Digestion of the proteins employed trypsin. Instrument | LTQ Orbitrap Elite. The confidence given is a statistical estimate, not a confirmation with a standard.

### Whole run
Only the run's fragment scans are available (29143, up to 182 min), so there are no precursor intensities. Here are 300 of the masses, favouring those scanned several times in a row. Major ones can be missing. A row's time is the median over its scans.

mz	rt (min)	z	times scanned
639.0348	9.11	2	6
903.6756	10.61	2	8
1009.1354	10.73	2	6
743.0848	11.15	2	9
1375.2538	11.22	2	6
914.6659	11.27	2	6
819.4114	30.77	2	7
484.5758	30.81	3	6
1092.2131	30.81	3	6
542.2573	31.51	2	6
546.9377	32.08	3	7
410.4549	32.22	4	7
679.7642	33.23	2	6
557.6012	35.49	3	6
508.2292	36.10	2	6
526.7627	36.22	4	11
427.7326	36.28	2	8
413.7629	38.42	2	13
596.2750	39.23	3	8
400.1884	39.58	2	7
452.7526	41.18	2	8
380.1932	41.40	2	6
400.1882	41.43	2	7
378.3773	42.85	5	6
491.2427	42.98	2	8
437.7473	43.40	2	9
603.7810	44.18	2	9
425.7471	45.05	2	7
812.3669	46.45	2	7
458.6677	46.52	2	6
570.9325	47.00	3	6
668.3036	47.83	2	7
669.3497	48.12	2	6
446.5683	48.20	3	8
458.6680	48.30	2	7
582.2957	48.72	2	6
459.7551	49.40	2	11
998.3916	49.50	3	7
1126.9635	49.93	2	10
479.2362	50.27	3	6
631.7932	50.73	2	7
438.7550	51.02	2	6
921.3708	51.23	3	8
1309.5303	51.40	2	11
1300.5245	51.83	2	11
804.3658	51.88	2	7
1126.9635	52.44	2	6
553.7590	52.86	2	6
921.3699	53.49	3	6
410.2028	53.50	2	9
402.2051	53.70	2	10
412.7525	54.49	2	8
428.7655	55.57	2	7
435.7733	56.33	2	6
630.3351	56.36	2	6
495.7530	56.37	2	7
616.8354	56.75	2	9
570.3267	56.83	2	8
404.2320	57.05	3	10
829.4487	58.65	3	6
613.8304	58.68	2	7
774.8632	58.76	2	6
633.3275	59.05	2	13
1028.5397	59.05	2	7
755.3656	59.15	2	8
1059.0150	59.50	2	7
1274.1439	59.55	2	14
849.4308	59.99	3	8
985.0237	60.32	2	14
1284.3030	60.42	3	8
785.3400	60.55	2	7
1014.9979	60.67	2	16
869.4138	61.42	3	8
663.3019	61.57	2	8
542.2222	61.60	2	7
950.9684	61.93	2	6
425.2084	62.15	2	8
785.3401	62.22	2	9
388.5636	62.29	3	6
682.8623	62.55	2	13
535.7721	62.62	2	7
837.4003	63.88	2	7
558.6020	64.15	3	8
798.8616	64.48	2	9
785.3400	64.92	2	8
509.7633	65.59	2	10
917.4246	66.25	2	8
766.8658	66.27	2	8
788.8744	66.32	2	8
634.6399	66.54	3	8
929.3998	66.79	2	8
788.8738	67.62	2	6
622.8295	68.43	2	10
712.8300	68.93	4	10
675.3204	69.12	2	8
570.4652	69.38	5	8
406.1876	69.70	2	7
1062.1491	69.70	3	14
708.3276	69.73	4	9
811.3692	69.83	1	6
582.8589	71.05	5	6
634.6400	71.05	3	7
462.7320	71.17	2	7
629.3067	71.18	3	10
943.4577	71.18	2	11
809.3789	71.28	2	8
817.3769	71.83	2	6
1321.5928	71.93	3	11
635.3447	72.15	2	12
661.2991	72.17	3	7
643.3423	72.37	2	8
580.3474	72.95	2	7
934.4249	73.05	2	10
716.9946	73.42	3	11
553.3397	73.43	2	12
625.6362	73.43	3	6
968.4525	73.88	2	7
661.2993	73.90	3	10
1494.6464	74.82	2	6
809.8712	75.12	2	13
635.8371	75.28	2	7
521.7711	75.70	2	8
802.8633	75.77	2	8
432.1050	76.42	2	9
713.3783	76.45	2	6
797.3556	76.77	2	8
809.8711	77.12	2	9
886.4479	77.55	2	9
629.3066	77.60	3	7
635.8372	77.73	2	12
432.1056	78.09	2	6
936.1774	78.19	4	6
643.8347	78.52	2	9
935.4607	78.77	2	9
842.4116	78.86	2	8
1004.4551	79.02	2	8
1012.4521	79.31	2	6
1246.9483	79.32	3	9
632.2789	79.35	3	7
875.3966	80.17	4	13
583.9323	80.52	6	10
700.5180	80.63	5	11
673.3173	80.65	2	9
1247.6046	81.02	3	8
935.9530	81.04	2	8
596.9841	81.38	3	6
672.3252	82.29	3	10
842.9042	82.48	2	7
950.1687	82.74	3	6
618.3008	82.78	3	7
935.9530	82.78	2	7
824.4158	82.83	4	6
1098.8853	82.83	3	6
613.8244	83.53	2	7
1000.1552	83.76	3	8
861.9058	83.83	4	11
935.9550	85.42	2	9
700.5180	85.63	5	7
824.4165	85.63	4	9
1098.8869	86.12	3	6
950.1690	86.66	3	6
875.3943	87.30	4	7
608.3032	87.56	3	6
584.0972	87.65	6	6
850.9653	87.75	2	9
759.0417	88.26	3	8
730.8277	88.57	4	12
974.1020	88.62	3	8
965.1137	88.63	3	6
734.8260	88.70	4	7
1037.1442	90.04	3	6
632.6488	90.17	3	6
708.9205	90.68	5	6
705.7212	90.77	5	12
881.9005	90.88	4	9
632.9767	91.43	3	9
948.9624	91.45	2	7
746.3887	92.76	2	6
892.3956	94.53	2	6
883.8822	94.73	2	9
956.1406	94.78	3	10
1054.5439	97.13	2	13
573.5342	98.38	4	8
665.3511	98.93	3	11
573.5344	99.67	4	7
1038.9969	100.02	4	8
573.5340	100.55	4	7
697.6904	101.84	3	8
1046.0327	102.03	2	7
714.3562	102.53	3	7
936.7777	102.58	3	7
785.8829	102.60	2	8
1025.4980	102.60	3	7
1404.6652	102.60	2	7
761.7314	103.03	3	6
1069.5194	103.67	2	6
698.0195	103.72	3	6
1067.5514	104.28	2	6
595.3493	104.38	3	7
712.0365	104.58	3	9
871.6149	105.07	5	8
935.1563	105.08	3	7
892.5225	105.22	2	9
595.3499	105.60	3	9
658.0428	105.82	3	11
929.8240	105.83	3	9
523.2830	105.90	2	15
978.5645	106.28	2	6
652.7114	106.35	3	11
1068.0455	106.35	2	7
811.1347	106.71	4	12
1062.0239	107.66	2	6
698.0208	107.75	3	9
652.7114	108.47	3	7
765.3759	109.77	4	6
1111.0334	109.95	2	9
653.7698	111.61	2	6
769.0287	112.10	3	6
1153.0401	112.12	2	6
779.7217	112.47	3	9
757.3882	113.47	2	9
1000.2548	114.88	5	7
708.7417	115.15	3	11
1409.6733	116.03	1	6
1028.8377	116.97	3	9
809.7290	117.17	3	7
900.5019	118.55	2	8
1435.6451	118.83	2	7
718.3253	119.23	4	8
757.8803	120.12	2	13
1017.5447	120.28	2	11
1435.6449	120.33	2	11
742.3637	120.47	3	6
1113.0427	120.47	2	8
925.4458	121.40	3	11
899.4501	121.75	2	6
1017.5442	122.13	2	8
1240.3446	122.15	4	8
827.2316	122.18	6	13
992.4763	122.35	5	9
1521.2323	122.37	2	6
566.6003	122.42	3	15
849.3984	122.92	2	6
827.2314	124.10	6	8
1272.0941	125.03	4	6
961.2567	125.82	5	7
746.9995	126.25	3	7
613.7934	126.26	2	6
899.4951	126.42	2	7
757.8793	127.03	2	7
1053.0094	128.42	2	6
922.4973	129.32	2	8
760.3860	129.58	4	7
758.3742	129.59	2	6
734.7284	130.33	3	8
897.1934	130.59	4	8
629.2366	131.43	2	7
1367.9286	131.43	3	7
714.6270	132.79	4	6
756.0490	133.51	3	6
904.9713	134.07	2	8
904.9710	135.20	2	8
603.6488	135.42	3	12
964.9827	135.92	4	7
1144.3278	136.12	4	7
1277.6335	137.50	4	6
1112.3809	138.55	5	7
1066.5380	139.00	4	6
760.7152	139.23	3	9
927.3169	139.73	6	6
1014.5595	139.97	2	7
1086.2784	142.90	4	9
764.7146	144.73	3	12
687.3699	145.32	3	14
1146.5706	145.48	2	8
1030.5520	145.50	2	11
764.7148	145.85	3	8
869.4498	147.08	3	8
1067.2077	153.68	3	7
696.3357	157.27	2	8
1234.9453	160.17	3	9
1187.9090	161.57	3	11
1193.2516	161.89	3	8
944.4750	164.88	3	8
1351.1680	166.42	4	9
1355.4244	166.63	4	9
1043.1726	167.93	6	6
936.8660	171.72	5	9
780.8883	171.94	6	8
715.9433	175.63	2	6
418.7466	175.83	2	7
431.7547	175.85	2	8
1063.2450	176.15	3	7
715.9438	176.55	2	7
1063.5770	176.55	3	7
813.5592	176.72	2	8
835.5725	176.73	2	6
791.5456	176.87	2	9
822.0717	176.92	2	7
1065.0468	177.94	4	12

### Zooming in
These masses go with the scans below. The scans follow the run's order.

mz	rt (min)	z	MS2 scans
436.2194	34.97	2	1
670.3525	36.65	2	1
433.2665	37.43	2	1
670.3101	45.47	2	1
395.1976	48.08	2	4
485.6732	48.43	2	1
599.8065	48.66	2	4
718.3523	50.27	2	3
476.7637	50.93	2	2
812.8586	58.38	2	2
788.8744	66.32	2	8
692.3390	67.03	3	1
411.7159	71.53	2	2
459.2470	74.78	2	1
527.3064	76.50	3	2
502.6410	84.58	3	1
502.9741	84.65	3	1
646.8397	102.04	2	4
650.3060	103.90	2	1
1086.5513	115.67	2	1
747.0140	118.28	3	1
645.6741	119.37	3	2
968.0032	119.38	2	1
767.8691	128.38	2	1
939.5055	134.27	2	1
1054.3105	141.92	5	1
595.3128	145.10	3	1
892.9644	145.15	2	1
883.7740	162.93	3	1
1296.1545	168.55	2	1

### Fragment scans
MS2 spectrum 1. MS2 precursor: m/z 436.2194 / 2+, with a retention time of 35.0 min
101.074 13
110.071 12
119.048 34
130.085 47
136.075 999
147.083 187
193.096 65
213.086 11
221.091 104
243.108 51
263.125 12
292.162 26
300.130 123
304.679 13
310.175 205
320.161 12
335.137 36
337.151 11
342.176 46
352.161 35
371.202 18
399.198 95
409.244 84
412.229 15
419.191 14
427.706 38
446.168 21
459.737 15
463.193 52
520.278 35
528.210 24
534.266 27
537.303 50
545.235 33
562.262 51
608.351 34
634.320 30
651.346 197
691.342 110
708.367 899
Marked peaks: 310.18 -> y2 +YK, 409.24 -> y3 +V, 537.30 -> y4 +Q, 651.35 -> y5 +N, 708.37 -> y6 +G, 221.09 -> b2 +YG, 335.14 -> b3 +N, 463.19 -> b4 +Q, 562.26 -> b5 +V, 130.09 -> y1-NH3, 520.28 -> y4-NH3, 634.32 -> y5-NH3, 691.34 -> y6-NH3, 446.17 -> b4-NH3, 545.24 -> b5-NH3, 193.10 -> a2, 534.27 -> a5, 427.71 -> precursor-NH3^2, 243.11 -> NQ internal, 300.13 -> GNQ internal, 342.18 -> NQV internal, 399.20 -> GNQV internal, 136.08 -> Imm-Y
Candidates, best first:
#1 YGNQVYK - 99%

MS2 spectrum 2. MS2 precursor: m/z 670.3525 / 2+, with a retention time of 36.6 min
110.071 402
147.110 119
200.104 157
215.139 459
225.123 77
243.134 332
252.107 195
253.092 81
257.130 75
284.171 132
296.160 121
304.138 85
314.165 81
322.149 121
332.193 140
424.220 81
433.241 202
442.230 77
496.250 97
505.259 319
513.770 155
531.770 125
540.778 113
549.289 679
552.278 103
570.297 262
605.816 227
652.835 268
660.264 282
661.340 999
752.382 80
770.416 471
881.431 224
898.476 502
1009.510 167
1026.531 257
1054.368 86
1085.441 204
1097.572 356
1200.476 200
Marked peaks: 332.19 -> y3 +GQK, 433.24 -> y4 +T, 898.48 -> y8, 1026.53 -> y9 +Q, 513.77 -> y9^2, 1097.57 -> y10 +A, 549.29 -> y10^2, 243.13 -> b2 +EL, 442.23 -> b4 +AQ, 1009.51 -> y9-NH3, 505.26 -> y9-NH3^2, 540.78 -> y10-NH3^2, 225.12 -> b2-H2O, 296.16 -> b3-H2O, 424.22 -> b4-H2O, 552.28 -> b5-H2O, 496.25 -> b9-NH3^2, 215.14 -> a2, 200.10 -> AQ internal, 110.07 -> Imm-H
Candidates, best first:
#1 ELAQQVTHTGQK - 99%

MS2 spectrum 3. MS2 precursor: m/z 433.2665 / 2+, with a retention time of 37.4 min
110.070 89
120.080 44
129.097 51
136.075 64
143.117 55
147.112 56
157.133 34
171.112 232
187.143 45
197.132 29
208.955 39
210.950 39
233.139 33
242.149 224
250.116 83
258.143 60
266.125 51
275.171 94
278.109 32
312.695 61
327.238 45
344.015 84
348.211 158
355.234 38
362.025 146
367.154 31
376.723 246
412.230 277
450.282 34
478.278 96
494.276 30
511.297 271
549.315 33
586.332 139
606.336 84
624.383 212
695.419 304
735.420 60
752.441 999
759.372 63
Marked peaks: 147.11 -> y1 +K, 275.17 -> y2 +Q, 412.23 -> y3 +H, 511.30 -> y4 +V, 624.38 -> y5 +L, 312.70 -> y5^2, 695.42 -> y6 +A, 348.21 -> y6^2, 752.44 -> y7 +G, 376.72 -> y7^2, 171.11 -> b2 +LG, 242.15 -> b3 +A, 355.23 -> b4 +L, 258.14 -> y2-NH3, 494.28 -> y4-NH3, 735.42 -> y7-NH3, 143.12 -> a2, 327.24 -> a4, 266.13 -> HQ internal, 478.28 -> LVHQ internal, 110.07 -> Imm-H
Candidates, best first:
#1 LGALVHQK - 99%

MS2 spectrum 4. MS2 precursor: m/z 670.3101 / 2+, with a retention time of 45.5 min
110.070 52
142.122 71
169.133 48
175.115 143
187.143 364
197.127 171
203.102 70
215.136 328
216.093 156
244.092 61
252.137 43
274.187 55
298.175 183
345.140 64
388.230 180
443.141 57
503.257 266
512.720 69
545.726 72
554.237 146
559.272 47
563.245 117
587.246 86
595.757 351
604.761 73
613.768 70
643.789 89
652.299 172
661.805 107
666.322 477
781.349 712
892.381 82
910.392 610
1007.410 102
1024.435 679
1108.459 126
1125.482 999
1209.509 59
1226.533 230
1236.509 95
Marked peaks: 274.19 -> y2 +VR, 388.23 -> y3 +N, 503.26 -> y4 +D, 666.32 -> y5 +Y, 781.35 -> y6 +D, 910.39 -> y7 +E, 1024.44 -> y8 +N, 512.72 -> y8^2, 1125.48 -> y9 +T, 563.25 -> y9^2, 1226.53 -> y10 +T, 613.77 -> y10^2, 559.27 -> b5, 892.38 -> y7-H2O, 1007.41 -> y8-NH3, 1108.46 -> y9-NH3, 554.24 -> y9-H2O^2, 1209.51 -> y10-NH3, 604.76 -> y10-H2O^2, 197.13 -> b2-H2O, 298.18 -> b3-H2O, 187.14 -> a2, 203.10 -> TT internal, 244.09 -> NE internal, 345.14 -> TNE internal
Candidates, best first:
#1 LTTNEDYDNVR - 99%

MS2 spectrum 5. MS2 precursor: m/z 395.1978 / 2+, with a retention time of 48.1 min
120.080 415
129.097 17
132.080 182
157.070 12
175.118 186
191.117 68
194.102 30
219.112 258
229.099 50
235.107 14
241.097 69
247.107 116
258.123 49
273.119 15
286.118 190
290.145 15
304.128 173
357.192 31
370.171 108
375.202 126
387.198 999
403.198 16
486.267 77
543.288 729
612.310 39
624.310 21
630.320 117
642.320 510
Marked peaks: 175.12 -> y1 +R, 290.15 -> y2 +D, 387.20 -> y3 +P, 486.27 -> y4 +V, 543.29 -> y5 +G, 247.11 -> b2 +YT(-h2o), 304.13 -> b3 +G, 403.20 -> b4 +V, 273.12 -> y2-NH3, 370.17 -> y3-NH3, 229.10 -> b2-H2O, 286.12 -> b3-H2O, 219.11 -> a2, 375.20 -> a4
Candidates, best first:
#1 YT(-h2o)GVPDR - 85%

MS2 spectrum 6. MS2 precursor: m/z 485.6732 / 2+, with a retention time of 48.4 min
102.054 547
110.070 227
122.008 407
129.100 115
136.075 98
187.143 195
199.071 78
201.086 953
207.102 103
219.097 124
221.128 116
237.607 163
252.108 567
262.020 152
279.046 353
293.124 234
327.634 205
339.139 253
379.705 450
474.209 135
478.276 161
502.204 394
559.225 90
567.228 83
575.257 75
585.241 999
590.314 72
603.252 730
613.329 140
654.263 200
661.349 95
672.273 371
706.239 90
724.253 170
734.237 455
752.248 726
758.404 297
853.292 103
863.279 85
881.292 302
Marked peaks: 219.10 -> y2 +EA, 252.11 -> b2 +HN, 339.14 -> b3 +S, 502.20 -> b4 +Y, 603.25 -> b5 +T, 752.25 -> b6 +C(mmts), 881.29 -> b7 +E, 201.09 -> y2-H2O, 585.24 -> b5-H2O, 293.12 -> b5-H2O^2, 734.24 -> b6-H2O, 863.28 -> b7-H2O, 474.21 -> a4, 575.26 -> a5, 724.25 -> a6, 853.29 -> a7, 279.05 -> C(mmts)E internal, 102.05 -> Imm-E, 110.07 -> Imm-H, 136.08 -> Imm-Y
Candidates, best first:
#1 HNSYTC(mmts)EA - 99%

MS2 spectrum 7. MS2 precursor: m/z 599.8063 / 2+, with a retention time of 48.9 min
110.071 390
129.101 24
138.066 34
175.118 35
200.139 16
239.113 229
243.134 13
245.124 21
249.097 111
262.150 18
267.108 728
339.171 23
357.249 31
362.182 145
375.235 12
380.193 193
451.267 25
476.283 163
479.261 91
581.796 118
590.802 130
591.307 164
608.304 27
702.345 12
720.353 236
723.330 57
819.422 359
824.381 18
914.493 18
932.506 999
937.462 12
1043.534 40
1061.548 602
Marked peaks: 175.12 -> y1 +R, 262.15 -> y2 +S, 375.24 -> y3 +I, 476.28 -> y4 +T, 591.31 -> y5 +D, 720.35 -> y6 +E, 819.42 -> y7 +V, 932.51 -> y8 +L, 1061.55 -> y9 +E, 267.11 -> b2 +HE, 380.19 -> b3 +L, 479.26 -> b4 +V, 608.30 -> b5 +E, 723.33 -> b6 +D, 824.38 -> b7 +T, 937.46 -> b8 +I, 245.12 -> y2-NH3, 702.35 -> y6-H2O, 914.49 -> y8-H2O, 1043.53 -> y9-H2O, 249.10 -> b2-H2O, 362.18 -> b3-H2O, 239.11 -> a2, 451.27 -> a4, 590.80 -> precursor-H2O^2, 243.13 -> EL internal, 110.07 -> Imm-H
Candidates, best first:
#1 HELVEDTISR - 99%

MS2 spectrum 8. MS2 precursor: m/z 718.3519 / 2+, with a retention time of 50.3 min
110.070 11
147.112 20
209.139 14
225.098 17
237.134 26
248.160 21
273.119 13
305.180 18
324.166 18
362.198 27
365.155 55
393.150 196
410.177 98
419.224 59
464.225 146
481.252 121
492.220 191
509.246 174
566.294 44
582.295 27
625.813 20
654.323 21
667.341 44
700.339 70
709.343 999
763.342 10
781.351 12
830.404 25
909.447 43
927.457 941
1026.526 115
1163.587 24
Marked peaks: 147.11 -> y1 +K, 248.16 -> y2 +T, 305.18 -> y3 +G, 362.20 -> y4 +G, 419.22 -> y5 +G, 566.29 -> y6 +F, 667.34 -> y7 +T, 830.40 -> y8 +Y, 927.46 -> y9 +P, 1026.53 -> y10 +V, 1163.59 -> y11 +H, 582.30 -> y11^2, 625.81 -> y12^2 +S, 654.32 -> y13^2 +G, 273.12 -> b3 +QGS, 410.18 -> b4 +H, 509.25 -> b5 +V, 909.45 -> y9-H2O, 393.15 -> b4-NH3, 492.22 -> b5-NH3, 481.25 -> a5, 709.34 -> precursor-H2O^2, 209.14 -> HV-CO internal, 225.10 -> SH internal, 237.13 -> HV internal, 324.17 -> SHV internal, 110.07 -> Imm-H
Candidates, best first:
#1 QGSHVPYTFGGGTK - 99%

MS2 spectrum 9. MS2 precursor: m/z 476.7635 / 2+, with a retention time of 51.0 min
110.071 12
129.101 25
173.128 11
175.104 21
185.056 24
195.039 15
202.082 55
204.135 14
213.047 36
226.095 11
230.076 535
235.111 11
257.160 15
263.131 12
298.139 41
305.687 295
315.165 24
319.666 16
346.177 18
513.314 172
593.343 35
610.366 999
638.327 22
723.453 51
Marked peaks: 513.31 -> y4, 257.16 -> y4^2, 610.37 -> y5 +P, 305.69 -> y5^2, 723.45 -> y6 +I, 230.08 -> b2 +DN, 593.34 -> y5-NH3, 213.05 -> b2-NH3, 202.08 -> a2, 315.17 -> a3
Candidates, best first:
#1 DNIPPQIR - 70%

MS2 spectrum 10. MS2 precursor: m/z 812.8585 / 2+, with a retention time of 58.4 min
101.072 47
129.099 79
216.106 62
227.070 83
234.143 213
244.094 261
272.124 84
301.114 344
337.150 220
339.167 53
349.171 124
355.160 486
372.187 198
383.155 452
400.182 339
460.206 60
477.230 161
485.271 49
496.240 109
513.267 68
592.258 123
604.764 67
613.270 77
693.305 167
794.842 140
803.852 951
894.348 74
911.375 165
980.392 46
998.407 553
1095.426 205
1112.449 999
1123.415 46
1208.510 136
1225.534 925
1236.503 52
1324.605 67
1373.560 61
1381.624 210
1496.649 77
Marked peaks: no ion series assigned
Candidates, best first: no confident match

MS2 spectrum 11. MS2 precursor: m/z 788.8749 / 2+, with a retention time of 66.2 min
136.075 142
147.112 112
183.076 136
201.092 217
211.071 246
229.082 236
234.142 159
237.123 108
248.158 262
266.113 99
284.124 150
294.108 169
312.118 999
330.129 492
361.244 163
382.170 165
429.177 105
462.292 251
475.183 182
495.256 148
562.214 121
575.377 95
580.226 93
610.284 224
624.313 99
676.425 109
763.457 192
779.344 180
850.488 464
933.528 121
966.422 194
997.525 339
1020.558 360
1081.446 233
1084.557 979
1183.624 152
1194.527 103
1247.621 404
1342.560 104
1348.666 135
Marked peaks: 147.11 -> y1 +K, 248.16 -> y2 +T, 361.24 -> y3 +L, 462.29 -> y4 +T, 575.38 -> y5 +L, 676.43 -> y6 +T, 763.46 -> y7 +S, 850.49 -> y8 +S, 997.53 -> y9 +M(ox), 1084.56 -> y10 +S, 1247.62 -> y11 +Y, 624.31 -> y11^2, 1348.67 -> y12 +T, 229.08 -> b2 +(+26)-DS, 330.13 -> b3 +T, 580.23 -> b5 +YS, 933.53 -> y9-CH4SO, 1020.56 -> y10-CH4SO, 1183.62 -> y11-CH4SO, 211.07 -> b2-H2O, 312.12 -> b3-H2O, 475.18 -> b4-H2O, 562.21 -> b5-H2O, 136.08 -> Imm-Y
Candidates, best first:
#1 (+26)-DSTYSM(ox)SSTLTLTK - 90%

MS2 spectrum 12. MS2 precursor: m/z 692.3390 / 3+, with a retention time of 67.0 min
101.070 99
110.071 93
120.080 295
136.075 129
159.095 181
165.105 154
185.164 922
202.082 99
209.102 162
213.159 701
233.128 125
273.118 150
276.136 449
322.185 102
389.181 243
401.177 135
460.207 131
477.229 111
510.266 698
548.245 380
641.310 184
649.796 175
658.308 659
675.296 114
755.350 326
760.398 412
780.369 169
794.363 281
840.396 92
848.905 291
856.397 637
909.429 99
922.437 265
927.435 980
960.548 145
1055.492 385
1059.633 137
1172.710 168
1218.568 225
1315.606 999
Marked peaks: 510.27 -> y4, 641.31 -> y5 +M, 755.35 -> y6 +N, 856.40 -> y7 +T, 927.44 -> y8 +A, 1055.49 -> y9 +Q, 1315.61 -> y11 +PY, 658.31 -> y11^2, 794.36 -> y14^2 +SNA, 213.16 -> b2 +IV, 760.40 -> b7, 909.43 -> y8-H2O, 649.80 -> y11-NH3^2, 185.16 -> a2, 202.08 -> SN internal, 273.12 -> SNA internal, 276.14 -> FQ internal, 389.18 -> PYQ internal, 401.18 -> QSNA internal, 101.07 -> Imm-Q, 110.07 -> Imm-H, 120.08 -> Imm-F, 136.08 -> Imm-Y
Candidates, best first:
#1 IVFQSNAPYQATNMPHEK - 99%

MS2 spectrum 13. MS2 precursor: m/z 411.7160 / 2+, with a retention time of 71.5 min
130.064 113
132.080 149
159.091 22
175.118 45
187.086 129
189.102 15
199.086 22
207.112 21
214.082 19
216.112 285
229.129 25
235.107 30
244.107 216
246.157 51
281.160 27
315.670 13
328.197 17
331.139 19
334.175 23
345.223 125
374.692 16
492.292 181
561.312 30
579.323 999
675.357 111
Marked peaks: 175.12 -> y1 +R, 246.16 -> y2 +A, 579.32 -> y5 +YLG, 244.11 -> b2 +WG, 229.13 -> y2-NH3, 216.11 -> a2, 334.18 -> GYL internal, 159.09 -> Imm-W
Candidates, best first:
#1 WGYLGAR - 70%

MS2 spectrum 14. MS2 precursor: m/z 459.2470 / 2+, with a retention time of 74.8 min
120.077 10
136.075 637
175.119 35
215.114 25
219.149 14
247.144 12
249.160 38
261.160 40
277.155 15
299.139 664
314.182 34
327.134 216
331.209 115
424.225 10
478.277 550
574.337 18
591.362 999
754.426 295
Marked peaks: 175.12 -> y1 +R, 331.21 -> y3 +VG, 478.28 -> y4 +F, 591.36 -> y5 +I, 754.43 -> y6 +Y, 327.13 -> b2 +YY, 215.11 -> y2-NH3, 314.18 -> y3-NH3, 574.34 -> y5-NH3, 299.14 -> a2, 219.15 -> FV-CO internal, 247.14 -> FV internal, 249.16 -> YI-CO internal, 261.16 -> IF internal, 277.16 -> YI internal, 424.23 -> YIF internal, 136.08 -> Imm-Y
Candidates, best first:
#1 YYIFVGR - 99%

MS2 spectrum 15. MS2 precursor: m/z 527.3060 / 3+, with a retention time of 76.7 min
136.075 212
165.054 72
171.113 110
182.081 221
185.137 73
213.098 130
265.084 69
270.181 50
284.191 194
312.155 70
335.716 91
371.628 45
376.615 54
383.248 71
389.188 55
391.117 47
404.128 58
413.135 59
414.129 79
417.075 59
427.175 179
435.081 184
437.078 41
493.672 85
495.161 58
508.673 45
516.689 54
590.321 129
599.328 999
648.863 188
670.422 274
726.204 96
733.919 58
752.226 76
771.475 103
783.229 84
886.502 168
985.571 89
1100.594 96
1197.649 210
Marked peaks: 670.42 -> y6, 335.72 -> y6^2, 771.48 -> y7 +T, 886.50 -> y8 +D, 985.57 -> y9 +V, 1100.59 -> y10 +D, 1197.65 -> y11 +P, 599.33 -> y11^2, 648.86 -> y12^2 +V, 733.92 -> y14^2 +GI, 171.11 -> b2 +IG, 590.32 -> y11-H2O^2, 270.18 -> GIV internal, 312.16 -> VPD internal
Candidates, best first:
#1 IGIVPDVDTPAVNK(me)K - 75%
#2 IGIVPDVDTPAVNKK(me) - 5%

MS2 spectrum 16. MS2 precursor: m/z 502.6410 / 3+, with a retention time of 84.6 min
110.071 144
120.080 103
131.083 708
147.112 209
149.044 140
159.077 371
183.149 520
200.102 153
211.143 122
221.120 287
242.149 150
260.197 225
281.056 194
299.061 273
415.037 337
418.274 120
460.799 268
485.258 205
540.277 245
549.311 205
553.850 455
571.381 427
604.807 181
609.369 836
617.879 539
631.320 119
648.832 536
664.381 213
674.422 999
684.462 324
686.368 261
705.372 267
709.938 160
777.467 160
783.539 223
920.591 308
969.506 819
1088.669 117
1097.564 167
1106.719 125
Marked peaks: 147.11 -> y1 +K, 260.20 -> y2 +L, 571.38 -> y5 +PTI, 684.46 -> y6 +I, 783.54 -> y7 +V, 920.59 -> y8 +H, 460.80 -> y8^2, 553.85 -> y10^2 +SV, 617.88 -> y11^2 +Q, 674.42 -> y12^2 +I, 709.94 -> y13^2 +A, 159.08 -> b2 +SA, 609.37 -> y11-NH3^2, 705.37 -> b7-H2O, 131.08 -> a2, 183.15 -> IP-CO internal, 211.14 -> IP internal, 242.15 -> IQ internal, 110.07 -> Imm-H
Candidates, best first:
#1 SAIQSVHVIPTILK - 99%

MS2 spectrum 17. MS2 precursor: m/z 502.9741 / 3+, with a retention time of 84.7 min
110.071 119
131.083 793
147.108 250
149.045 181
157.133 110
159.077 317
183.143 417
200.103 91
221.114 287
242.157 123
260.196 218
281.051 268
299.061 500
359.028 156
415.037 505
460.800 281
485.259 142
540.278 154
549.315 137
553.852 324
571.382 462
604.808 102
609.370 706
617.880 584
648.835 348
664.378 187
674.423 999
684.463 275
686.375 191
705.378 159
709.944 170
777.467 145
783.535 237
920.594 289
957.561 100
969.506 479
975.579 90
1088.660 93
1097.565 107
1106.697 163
Marked peaks: 260.20 -> y2 +LK, 571.38 -> y5 +PTI, 684.46 -> y6 +I, 783.54 -> y7 +V, 920.59 -> y8 +H, 460.80 -> y8^2, 1106.70 -> y10 +SV, 553.85 -> y10^2, 617.88 -> y11^2 +Q, 674.42 -> y12^2 +I, 709.94 -> y13^2 +A, 159.08 -> b2 +SA, 609.37 -> y11-NH3^2, 131.08 -> a2, 110.07 -> Imm-H
Candidates, best first:
#1 SAIQSVHVIPTILK as its M+1 isotope - 99%

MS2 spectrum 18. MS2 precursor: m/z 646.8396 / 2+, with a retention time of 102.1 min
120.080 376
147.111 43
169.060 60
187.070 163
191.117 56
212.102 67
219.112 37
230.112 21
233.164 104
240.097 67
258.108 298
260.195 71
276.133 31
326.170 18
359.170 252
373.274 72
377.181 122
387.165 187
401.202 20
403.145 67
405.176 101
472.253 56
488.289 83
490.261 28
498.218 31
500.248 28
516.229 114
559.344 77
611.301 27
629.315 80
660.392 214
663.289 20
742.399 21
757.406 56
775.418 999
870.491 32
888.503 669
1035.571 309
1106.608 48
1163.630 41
Marked peaks: 147.11 -> y1 +K, 260.20 -> y2 +L, 559.34 -> y5 +ADL, 660.39 -> y6 +T, 775.42 -> y7 +D, 888.50 -> y8 +I, 1035.57 -> y9 +F, 1106.61 -> y10 +A, 1163.63 -> y11 +G, 187.07 -> b2 +EG, 258.11 -> b3 +A, 405.18 -> b4 +F, 757.41 -> y7-H2O, 870.49 -> y8-H2O, 169.06 -> b2-H2O, 240.10 -> b3-H2O, 387.17 -> b4-H2O, 500.25 -> b5-H2O, 230.11 -> a3, 377.18 -> a4, 191.12 -> AF-CO internal, 219.11 -> AF internal, 276.13 -> GAF internal, 401.20 -> IDTA internal, 403.15 -> DTAD internal, 120.08 -> Imm-F
Candidates, best first:
#1 EGAFIDTADLLK - 99%

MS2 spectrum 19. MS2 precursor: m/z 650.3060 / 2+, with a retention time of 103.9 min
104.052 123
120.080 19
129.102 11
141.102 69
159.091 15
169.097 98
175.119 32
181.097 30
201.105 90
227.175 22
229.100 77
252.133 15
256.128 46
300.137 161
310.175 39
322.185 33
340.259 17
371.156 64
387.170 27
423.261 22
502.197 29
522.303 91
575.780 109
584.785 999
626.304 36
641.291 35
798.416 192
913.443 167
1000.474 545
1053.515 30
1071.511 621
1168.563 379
Marked peaks: 175.12 -> y1 +R, 322.19 -> y2 +F, 522.30 -> y4 +SI, 798.42 -> y6 +FE, 913.44 -> y7 +D, 1000.47 -> y8 +S, 1071.51 -> y9 +A, 1168.56 -> y10 +P, 584.79 -> y10^2, 229.10 -> b2 +MP, 300.14 -> b3 +A, 387.17 -> b4 +S, 502.20 -> b5 +D, 575.78 -> y10-H2O^2, 201.11 -> a2, 141.10 -> PA-CO internal, 169.10 -> PA internal, 256.13 -> PAS internal, 371.16 -> PASD internal, 104.05 -> Imm-M, 120.08 -> Imm-F
Candidates, best first:
#1 MPASDFESIFR - 99%

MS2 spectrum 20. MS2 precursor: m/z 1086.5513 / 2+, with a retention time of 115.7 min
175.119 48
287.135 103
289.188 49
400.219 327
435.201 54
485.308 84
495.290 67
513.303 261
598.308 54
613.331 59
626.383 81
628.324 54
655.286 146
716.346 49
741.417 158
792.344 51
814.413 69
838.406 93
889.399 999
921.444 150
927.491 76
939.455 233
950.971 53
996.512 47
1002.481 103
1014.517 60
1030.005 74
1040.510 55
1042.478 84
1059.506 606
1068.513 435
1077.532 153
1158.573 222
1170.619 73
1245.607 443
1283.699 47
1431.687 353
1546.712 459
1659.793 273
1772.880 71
Marked peaks: 175.12 -> y1 +R, 435.20 -> y3 +ME, 655.29 -> y5 +GY, 792.34 -> y6 +H, 889.40 -> y7 +P, 1002.48 -> y8 +L, 1059.51 -> y9 +G, 1158.57 -> y10 +V, 1245.61 -> y11 +S, 1431.69 -> y12 +W, 716.35 -> y12^2, 1546.71 -> y13 +D, 1659.79 -> y14 +L, 1772.88 -> y15 +L, 950.97 -> y16^2 +Q, 1030.01 -> y18^2 +SA, 400.22 -> b4, 513.30 -> b5 +L, 626.38 -> b6 +L, 741.42 -> b7 +D, 927.49 -> b8 +W, 1014.52 -> b9 +S, 1170.62 -> b11 +VG, 1283.70 -> b12 +L, 287.14 -> y2-NH3, 1042.48 -> y9-NH3, 495.29 -> b5-H2O, 996.51 -> b9-H2O, 485.31 -> a5
Candidates, best first:
#1 ISAQLLDWSVGLPHGYMER - 99%

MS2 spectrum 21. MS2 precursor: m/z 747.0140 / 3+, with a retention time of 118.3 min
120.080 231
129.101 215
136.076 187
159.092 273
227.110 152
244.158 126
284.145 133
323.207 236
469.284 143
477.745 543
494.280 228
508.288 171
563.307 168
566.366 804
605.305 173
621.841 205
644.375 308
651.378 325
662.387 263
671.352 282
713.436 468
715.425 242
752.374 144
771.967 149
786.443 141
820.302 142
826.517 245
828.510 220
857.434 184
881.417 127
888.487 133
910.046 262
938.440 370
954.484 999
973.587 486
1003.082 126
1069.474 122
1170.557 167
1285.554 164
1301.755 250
Marked peaks: 508.29 -> y4, 671.35 -> y5 +Y, 857.43 -> y6 +W, 954.48 -> y7 +P, 477.75 -> y7^2, 1170.56 -> y9 +SE, 605.31 -> b5, 752.37 -> b6 +F, 881.42 -> b7 +E, 938.44 -> b8 +G, 1069.47 -> b9 +M, 1285.55 -> b11 +SE, 120.08 -> Imm-F, 136.08 -> Imm-Y, 159.09 -> Imm-W
Candidates, best first:
#1 HPEQLFEGMSEPWYFVSR - 99%

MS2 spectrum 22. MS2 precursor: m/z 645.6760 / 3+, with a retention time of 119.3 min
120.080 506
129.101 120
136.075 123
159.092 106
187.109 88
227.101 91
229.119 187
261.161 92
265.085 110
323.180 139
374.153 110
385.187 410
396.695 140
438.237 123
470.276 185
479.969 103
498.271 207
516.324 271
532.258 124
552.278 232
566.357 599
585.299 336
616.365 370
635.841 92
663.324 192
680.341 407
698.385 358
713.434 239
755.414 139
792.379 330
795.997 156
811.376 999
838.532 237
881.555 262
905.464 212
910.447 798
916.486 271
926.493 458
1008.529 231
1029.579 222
Marked peaks: 438.24 -> y3 +YQK, 552.28 -> y4 +N, 680.34 -> y5 +Q, 811.38 -> y6 +M, 910.45 -> y7 +V, 585.30 -> b5, 698.39 -> b6 +I, 926.49 -> b8 +LD, 129.10 -> y1-H2O, 1008.53 -> b9-NH3, 136.08 -> Imm-Y
Candidates, best first:
#1 QLNQTILDVVMQNYQK - 90%

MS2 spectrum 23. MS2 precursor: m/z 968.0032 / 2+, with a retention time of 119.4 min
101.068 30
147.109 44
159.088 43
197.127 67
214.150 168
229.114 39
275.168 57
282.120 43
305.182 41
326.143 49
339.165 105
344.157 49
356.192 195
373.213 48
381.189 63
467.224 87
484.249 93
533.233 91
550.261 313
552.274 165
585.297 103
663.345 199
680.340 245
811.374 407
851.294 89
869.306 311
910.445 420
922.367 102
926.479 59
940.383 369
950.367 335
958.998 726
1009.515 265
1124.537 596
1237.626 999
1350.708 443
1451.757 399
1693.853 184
The same neutral mass as scan 22, at another charge and at about the same time. The peaks in common include scan 22's b5, b8, y4, y5, y6 and y7.
Marked peaks: 275.17 -> y2 +QK, 552.27 -> y4 +NY, 680.34 -> y5 +Q, 811.37 -> y6 +M, 910.45 -> y7 +V, 1009.52 -> y8 +V, 1124.54 -> y9 +D, 1237.63 -> y10 +L, 1350.71 -> y11 +I, 1451.76 -> y12 +T, 1693.85 -> y14 +NQ, 356.19 -> b3 +QLN, 484.25 -> b4 +Q, 585.30 -> b5 +T, 926.48 -> b8 +ILD, 339.17 -> b3-NH3, 467.22 -> b4-NH3, 959.00 -> precursor-H2O^2, 326.14 -> NQT-H2O internal, 344.16 -> NQT internal
Candidates, best first:
#1 QLNQTILDVVMQNYQK - 99%

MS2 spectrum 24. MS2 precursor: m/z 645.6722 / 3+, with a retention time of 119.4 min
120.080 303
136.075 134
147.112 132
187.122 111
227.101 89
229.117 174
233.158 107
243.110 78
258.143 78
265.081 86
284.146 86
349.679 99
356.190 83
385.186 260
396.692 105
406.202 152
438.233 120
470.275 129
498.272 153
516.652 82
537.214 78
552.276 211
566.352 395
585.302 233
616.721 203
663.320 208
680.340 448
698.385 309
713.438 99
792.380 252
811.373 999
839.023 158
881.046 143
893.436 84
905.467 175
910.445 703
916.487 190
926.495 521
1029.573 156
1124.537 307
Same neutral mass as scan 23, in a different charge state and at about the same time. Shared peaks include scan 23's b3, b5, b8, y4, y5, y6, y7 and y9.
Marked peaks: 147.11 -> y1 +K, 438.23 -> y3 +YQ, 552.28 -> y4 +N, 680.34 -> y5 +Q, 811.37 -> y6 +M, 910.45 -> y7 +V, 1124.54 -> y9 +DV, 356.19 -> b3 +QLN, 585.30 -> b5 +QT, 698.39 -> b6 +I, 926.50 -> b8 +LD, 258.14 -> y2-NH3, 663.32 -> y5-NH3, 229.12 -> LD internal, 243.11 -> NQ internal, 537.21 -> MQNY internal, 136.08 -> Imm-Y
Candidates, best first:
#1 QLNQTILDVVMQNYQK - 99%

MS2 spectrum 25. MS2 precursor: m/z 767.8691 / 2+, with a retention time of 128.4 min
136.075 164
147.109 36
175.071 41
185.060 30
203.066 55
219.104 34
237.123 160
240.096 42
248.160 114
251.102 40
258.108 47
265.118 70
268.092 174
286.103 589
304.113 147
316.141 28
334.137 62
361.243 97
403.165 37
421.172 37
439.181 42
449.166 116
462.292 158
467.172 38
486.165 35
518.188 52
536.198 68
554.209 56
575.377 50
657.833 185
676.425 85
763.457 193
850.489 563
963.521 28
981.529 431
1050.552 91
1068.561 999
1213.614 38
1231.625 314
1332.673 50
Relative to scan 11, this peptide measures about 42.01 Da lighter. Shared peaks include scan 11's y2, y3, y4, y5, y6, y7 and y8.
Marked peaks: 248.16 -> y2 +TK, 361.24 -> y3 +L, 462.29 -> y4 +T, 575.38 -> y5 +L, 676.43 -> y6 +T, 763.46 -> y7 +S, 850.49 -> y8 +S, 981.53 -> y9 +M, 1068.56 -> y10 +S, 1231.63 -> y11 +Y, 1332.67 -> y12 +T, 203.07 -> b2 +DS, 304.11 -> b3 +T, 554.21 -> b5 +YS, 963.52 -> y9-H2O, 1050.55 -> y10-H2O, 1213.61 -> y11-H2O, 657.83 -> y12-H2O^2, 286.10 -> b3-H2O, 449.17 -> b4-H2O, 536.20 -> b5-H2O, 175.07 -> a2, 237.12 -> TY-CO internal, 251.10 -> YS internal, 265.12 -> TY internal, 439.18 -> STYS internal, 136.08 -> Imm-Y
Candidates, best first:
#1 DSTYSMSSTLTLTK - 99%

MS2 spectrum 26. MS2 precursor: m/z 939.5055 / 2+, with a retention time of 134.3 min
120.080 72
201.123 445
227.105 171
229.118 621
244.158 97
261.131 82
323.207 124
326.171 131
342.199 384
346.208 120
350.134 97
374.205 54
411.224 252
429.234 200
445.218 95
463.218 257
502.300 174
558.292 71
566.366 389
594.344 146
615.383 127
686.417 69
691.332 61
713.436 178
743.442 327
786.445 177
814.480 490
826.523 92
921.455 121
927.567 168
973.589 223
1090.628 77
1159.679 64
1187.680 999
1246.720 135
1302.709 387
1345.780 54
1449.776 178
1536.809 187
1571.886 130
Marked peaks: 346.21 -> y3 +QAK, 502.30 -> y5 +GV, 615.38 -> y6 +L, 686.42 -> y7 +A, 743.44 -> y8 +G, 814.48 -> y9 +A, 927.57 -> y10 +I, 1090.63 -> y11 +Y, 1187.68 -> y12 +P, 594.34 -> y12^2, 1302.71 -> y13 +D, 1449.78 -> y14 +F, 1536.81 -> y15 +S, 229.12 -> b2 +DI, 342.20 -> b3 +L, 429.23 -> b4 +S, 691.33 -> b6 +FD, 411.22 -> b4-H2O, 558.29 -> b5-H2O, 201.12 -> a2, 350.13 -> SFD internal, 374.21 -> PYI internal, 463.22 -> LSFD internal, 120.08 -> Imm-F
Candidates, best first:
#1 DILSFDPYIAGALGVQAK - 99%

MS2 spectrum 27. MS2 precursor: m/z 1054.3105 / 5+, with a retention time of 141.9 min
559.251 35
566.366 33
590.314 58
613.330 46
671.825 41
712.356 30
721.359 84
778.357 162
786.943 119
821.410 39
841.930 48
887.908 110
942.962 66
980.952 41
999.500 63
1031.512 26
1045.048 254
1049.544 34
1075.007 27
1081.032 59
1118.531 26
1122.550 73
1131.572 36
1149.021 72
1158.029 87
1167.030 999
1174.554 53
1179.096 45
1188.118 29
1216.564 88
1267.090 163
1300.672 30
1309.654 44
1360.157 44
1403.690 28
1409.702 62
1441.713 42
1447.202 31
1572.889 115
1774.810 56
Marked peaks: no ion series assigned
Candidates, best first: none found

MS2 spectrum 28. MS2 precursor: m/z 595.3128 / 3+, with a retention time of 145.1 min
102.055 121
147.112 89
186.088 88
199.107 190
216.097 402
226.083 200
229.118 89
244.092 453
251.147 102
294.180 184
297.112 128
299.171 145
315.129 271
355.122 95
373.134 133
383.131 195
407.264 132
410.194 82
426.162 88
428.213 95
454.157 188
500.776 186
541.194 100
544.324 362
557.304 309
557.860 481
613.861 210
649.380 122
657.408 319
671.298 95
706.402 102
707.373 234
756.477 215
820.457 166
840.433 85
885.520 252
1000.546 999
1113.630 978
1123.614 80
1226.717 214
Marked peaks: 147.11 -> y1 +K, 294.18 -> y2 +F, 407.26 -> y3 +I, 544.32 -> y4 +H, 657.41 -> y5 +I, 756.48 -> y6 +V, 885.52 -> y7 +E, 1000.55 -> y8 +D, 500.78 -> y8^2, 1113.63 -> y9 +I, 1226.72 -> y10 +I, 613.86 -> y10^2, 649.38 -> y11^2 +A, 706.40 -> y12^2 +N, 244.09 -> b2 +NE, 373.13 -> b3 +E, 671.30 -> b6 +NAI, 226.08 -> b2-H2O, 355.12 -> b3-H2O, 541.19 -> b5-NH3, 216.10 -> a2, 186.09 -> NA internal, 229.12 -> ID internal, 299.17 -> NAI internal, 315.13 -> ENA internal, 428.21 -> ENAI internal, 102.06 -> Imm-E
Candidates, best first:
#1 NEENAIIDEVIHIFK - 99%

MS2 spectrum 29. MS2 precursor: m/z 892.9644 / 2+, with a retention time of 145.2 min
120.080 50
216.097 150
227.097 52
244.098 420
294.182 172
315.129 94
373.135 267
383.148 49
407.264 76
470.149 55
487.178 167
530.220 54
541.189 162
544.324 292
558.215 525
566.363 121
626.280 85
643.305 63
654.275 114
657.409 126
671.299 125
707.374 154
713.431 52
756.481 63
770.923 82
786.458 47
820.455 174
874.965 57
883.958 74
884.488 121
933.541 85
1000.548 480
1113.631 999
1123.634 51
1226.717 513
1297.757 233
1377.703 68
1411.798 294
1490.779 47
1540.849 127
Marked peaks: 294.18 -> y2 +FK, 407.26 -> y3 +I, 544.32 -> y4 +H, 657.41 -> y5 +I, 756.48 -> y6 +V, 1000.55 -> y8 +DE, 1113.63 -> y9 +I, 1226.72 -> y10 +I, 1297.76 -> y11 +A, 1411.80 -> y12 +N, 1540.85 -> y13 +E, 770.92 -> y13^2, 373.14 -> b3 +NEE, 487.18 -> b4 +N, 558.22 -> b5 +A, 671.30 -> b6 +I, 470.15 -> b4-NH3, 541.19 -> b5-NH3, 654.28 -> b6-NH3, 216.10 -> a2, 530.22 -> a5, 643.31 -> a6, 883.96 -> precursor-NH3^2, 315.13 -> ENA internal, 120.08 -> Imm-F
Candidates, best first:
#1 NEENAIIDEVIHIFK as its M+1 isotope - 99%

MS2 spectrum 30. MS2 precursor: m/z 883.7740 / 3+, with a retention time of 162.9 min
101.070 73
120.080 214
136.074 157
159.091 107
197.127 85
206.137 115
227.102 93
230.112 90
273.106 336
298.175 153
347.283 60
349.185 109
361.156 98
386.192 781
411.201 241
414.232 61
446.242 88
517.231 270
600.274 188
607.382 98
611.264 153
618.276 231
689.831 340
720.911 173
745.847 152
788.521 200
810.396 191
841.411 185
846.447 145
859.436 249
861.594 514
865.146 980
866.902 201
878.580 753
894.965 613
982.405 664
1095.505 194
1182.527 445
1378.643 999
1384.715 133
Marked peaks: 611.26 -> y5, 982.41 -> y9, 1095.51 -> y10 +L, 1182.53 -> y11 +S, 1378.64 -> y13 +PV, 689.83 -> y13^2, 894.97 -> y17^2, 298.18 -> PLS internal, 607.38 -> PLSLPV internal, 101.07 -> Imm-Q
Candidates, best first:
#1 (ac)-DILM(ox)TQTPLSLPVSLGDQASISC(mmts)R - 90%

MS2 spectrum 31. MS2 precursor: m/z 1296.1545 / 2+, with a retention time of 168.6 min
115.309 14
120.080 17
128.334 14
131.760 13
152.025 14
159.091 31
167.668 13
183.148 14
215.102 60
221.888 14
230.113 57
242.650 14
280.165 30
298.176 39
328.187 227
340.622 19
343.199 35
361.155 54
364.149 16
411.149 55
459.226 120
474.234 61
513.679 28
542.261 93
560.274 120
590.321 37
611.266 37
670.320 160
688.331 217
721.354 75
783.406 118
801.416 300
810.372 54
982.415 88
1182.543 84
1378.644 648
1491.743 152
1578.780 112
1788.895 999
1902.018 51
Against scan 30, this peptide measures about 58.01 Da lighter. Recurring here: scan 30's y5, y9, y11 and y13.
Marked peaks: 411.15 -> y3 +SC(mmts)R, 611.27 -> y5 +SI, 810.37 -> y7 +QA, 982.42 -> y9 +GD, 1182.54 -> y11 +SL, 1378.64 -> y13 +PV, 1491.74 -> y14 +L, 1578.78 -> y15 +S, 1788.90 -> y17 +PL, 230.11 -> TQ internal, 280.17 -> PLS-H2O internal, 298.18 -> PLS internal, 361.16 -> MTQ internal
Candidates, best first:
#1 DILMTQTPLSLPVSLGDQASISC(mmts)R - 90%

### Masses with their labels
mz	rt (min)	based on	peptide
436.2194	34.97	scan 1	YGNQVYK
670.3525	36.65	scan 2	ELAQQVTHTGQK
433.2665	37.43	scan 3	LGALVHQK
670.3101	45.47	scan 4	LTTNEDYDNVR
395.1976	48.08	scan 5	YT(-h2o)GVPDR
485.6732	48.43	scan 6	HNSYTC(mmts)EA
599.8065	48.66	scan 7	HELVEDTISR
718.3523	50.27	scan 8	QGSHVPYTFGGGTK
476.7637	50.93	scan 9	DNIPPQIR (uncertain)
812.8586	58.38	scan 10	no label
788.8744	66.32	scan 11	(+26)-DSTYSM(ox)SSTLTLTK
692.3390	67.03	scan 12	IVFQSNAPYQATNMPHEK
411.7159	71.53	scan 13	WGYLGAR (uncertain)
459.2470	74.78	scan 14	YYIFVGR
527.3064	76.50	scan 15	IGIVPDVDTPAVNK(me)K (site uncertain)
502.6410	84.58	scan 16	SAIQSVHVIPTILK
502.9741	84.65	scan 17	SAIQSVHVIPTILK as its M+1 isotope
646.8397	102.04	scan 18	EGAFIDTADLLK
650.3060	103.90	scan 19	MPASDFESIFR
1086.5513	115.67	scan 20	ISAQLLDWSVGLPHGYMER
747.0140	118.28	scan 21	HPEQLFEGMSEPWYFVSR
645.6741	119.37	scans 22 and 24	QLNQTILDVVMQNYQK
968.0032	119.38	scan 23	QLNQTILDVVMQNYQK
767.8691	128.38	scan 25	DSTYSMSSTLTLTK
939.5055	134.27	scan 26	DILSFDPYIAGALGVQAK
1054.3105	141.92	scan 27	no label
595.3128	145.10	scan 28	NEENAIIDEVIHIFK
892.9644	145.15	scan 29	NEENAIIDEVIHIFK as its M+1 isotope
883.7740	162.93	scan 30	(ac)-DILM(ox)TQTPLSLPVSLGDQASISC(mmts)R
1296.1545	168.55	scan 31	DILMTQTPLSLPVSLGDQASISC(mmts)R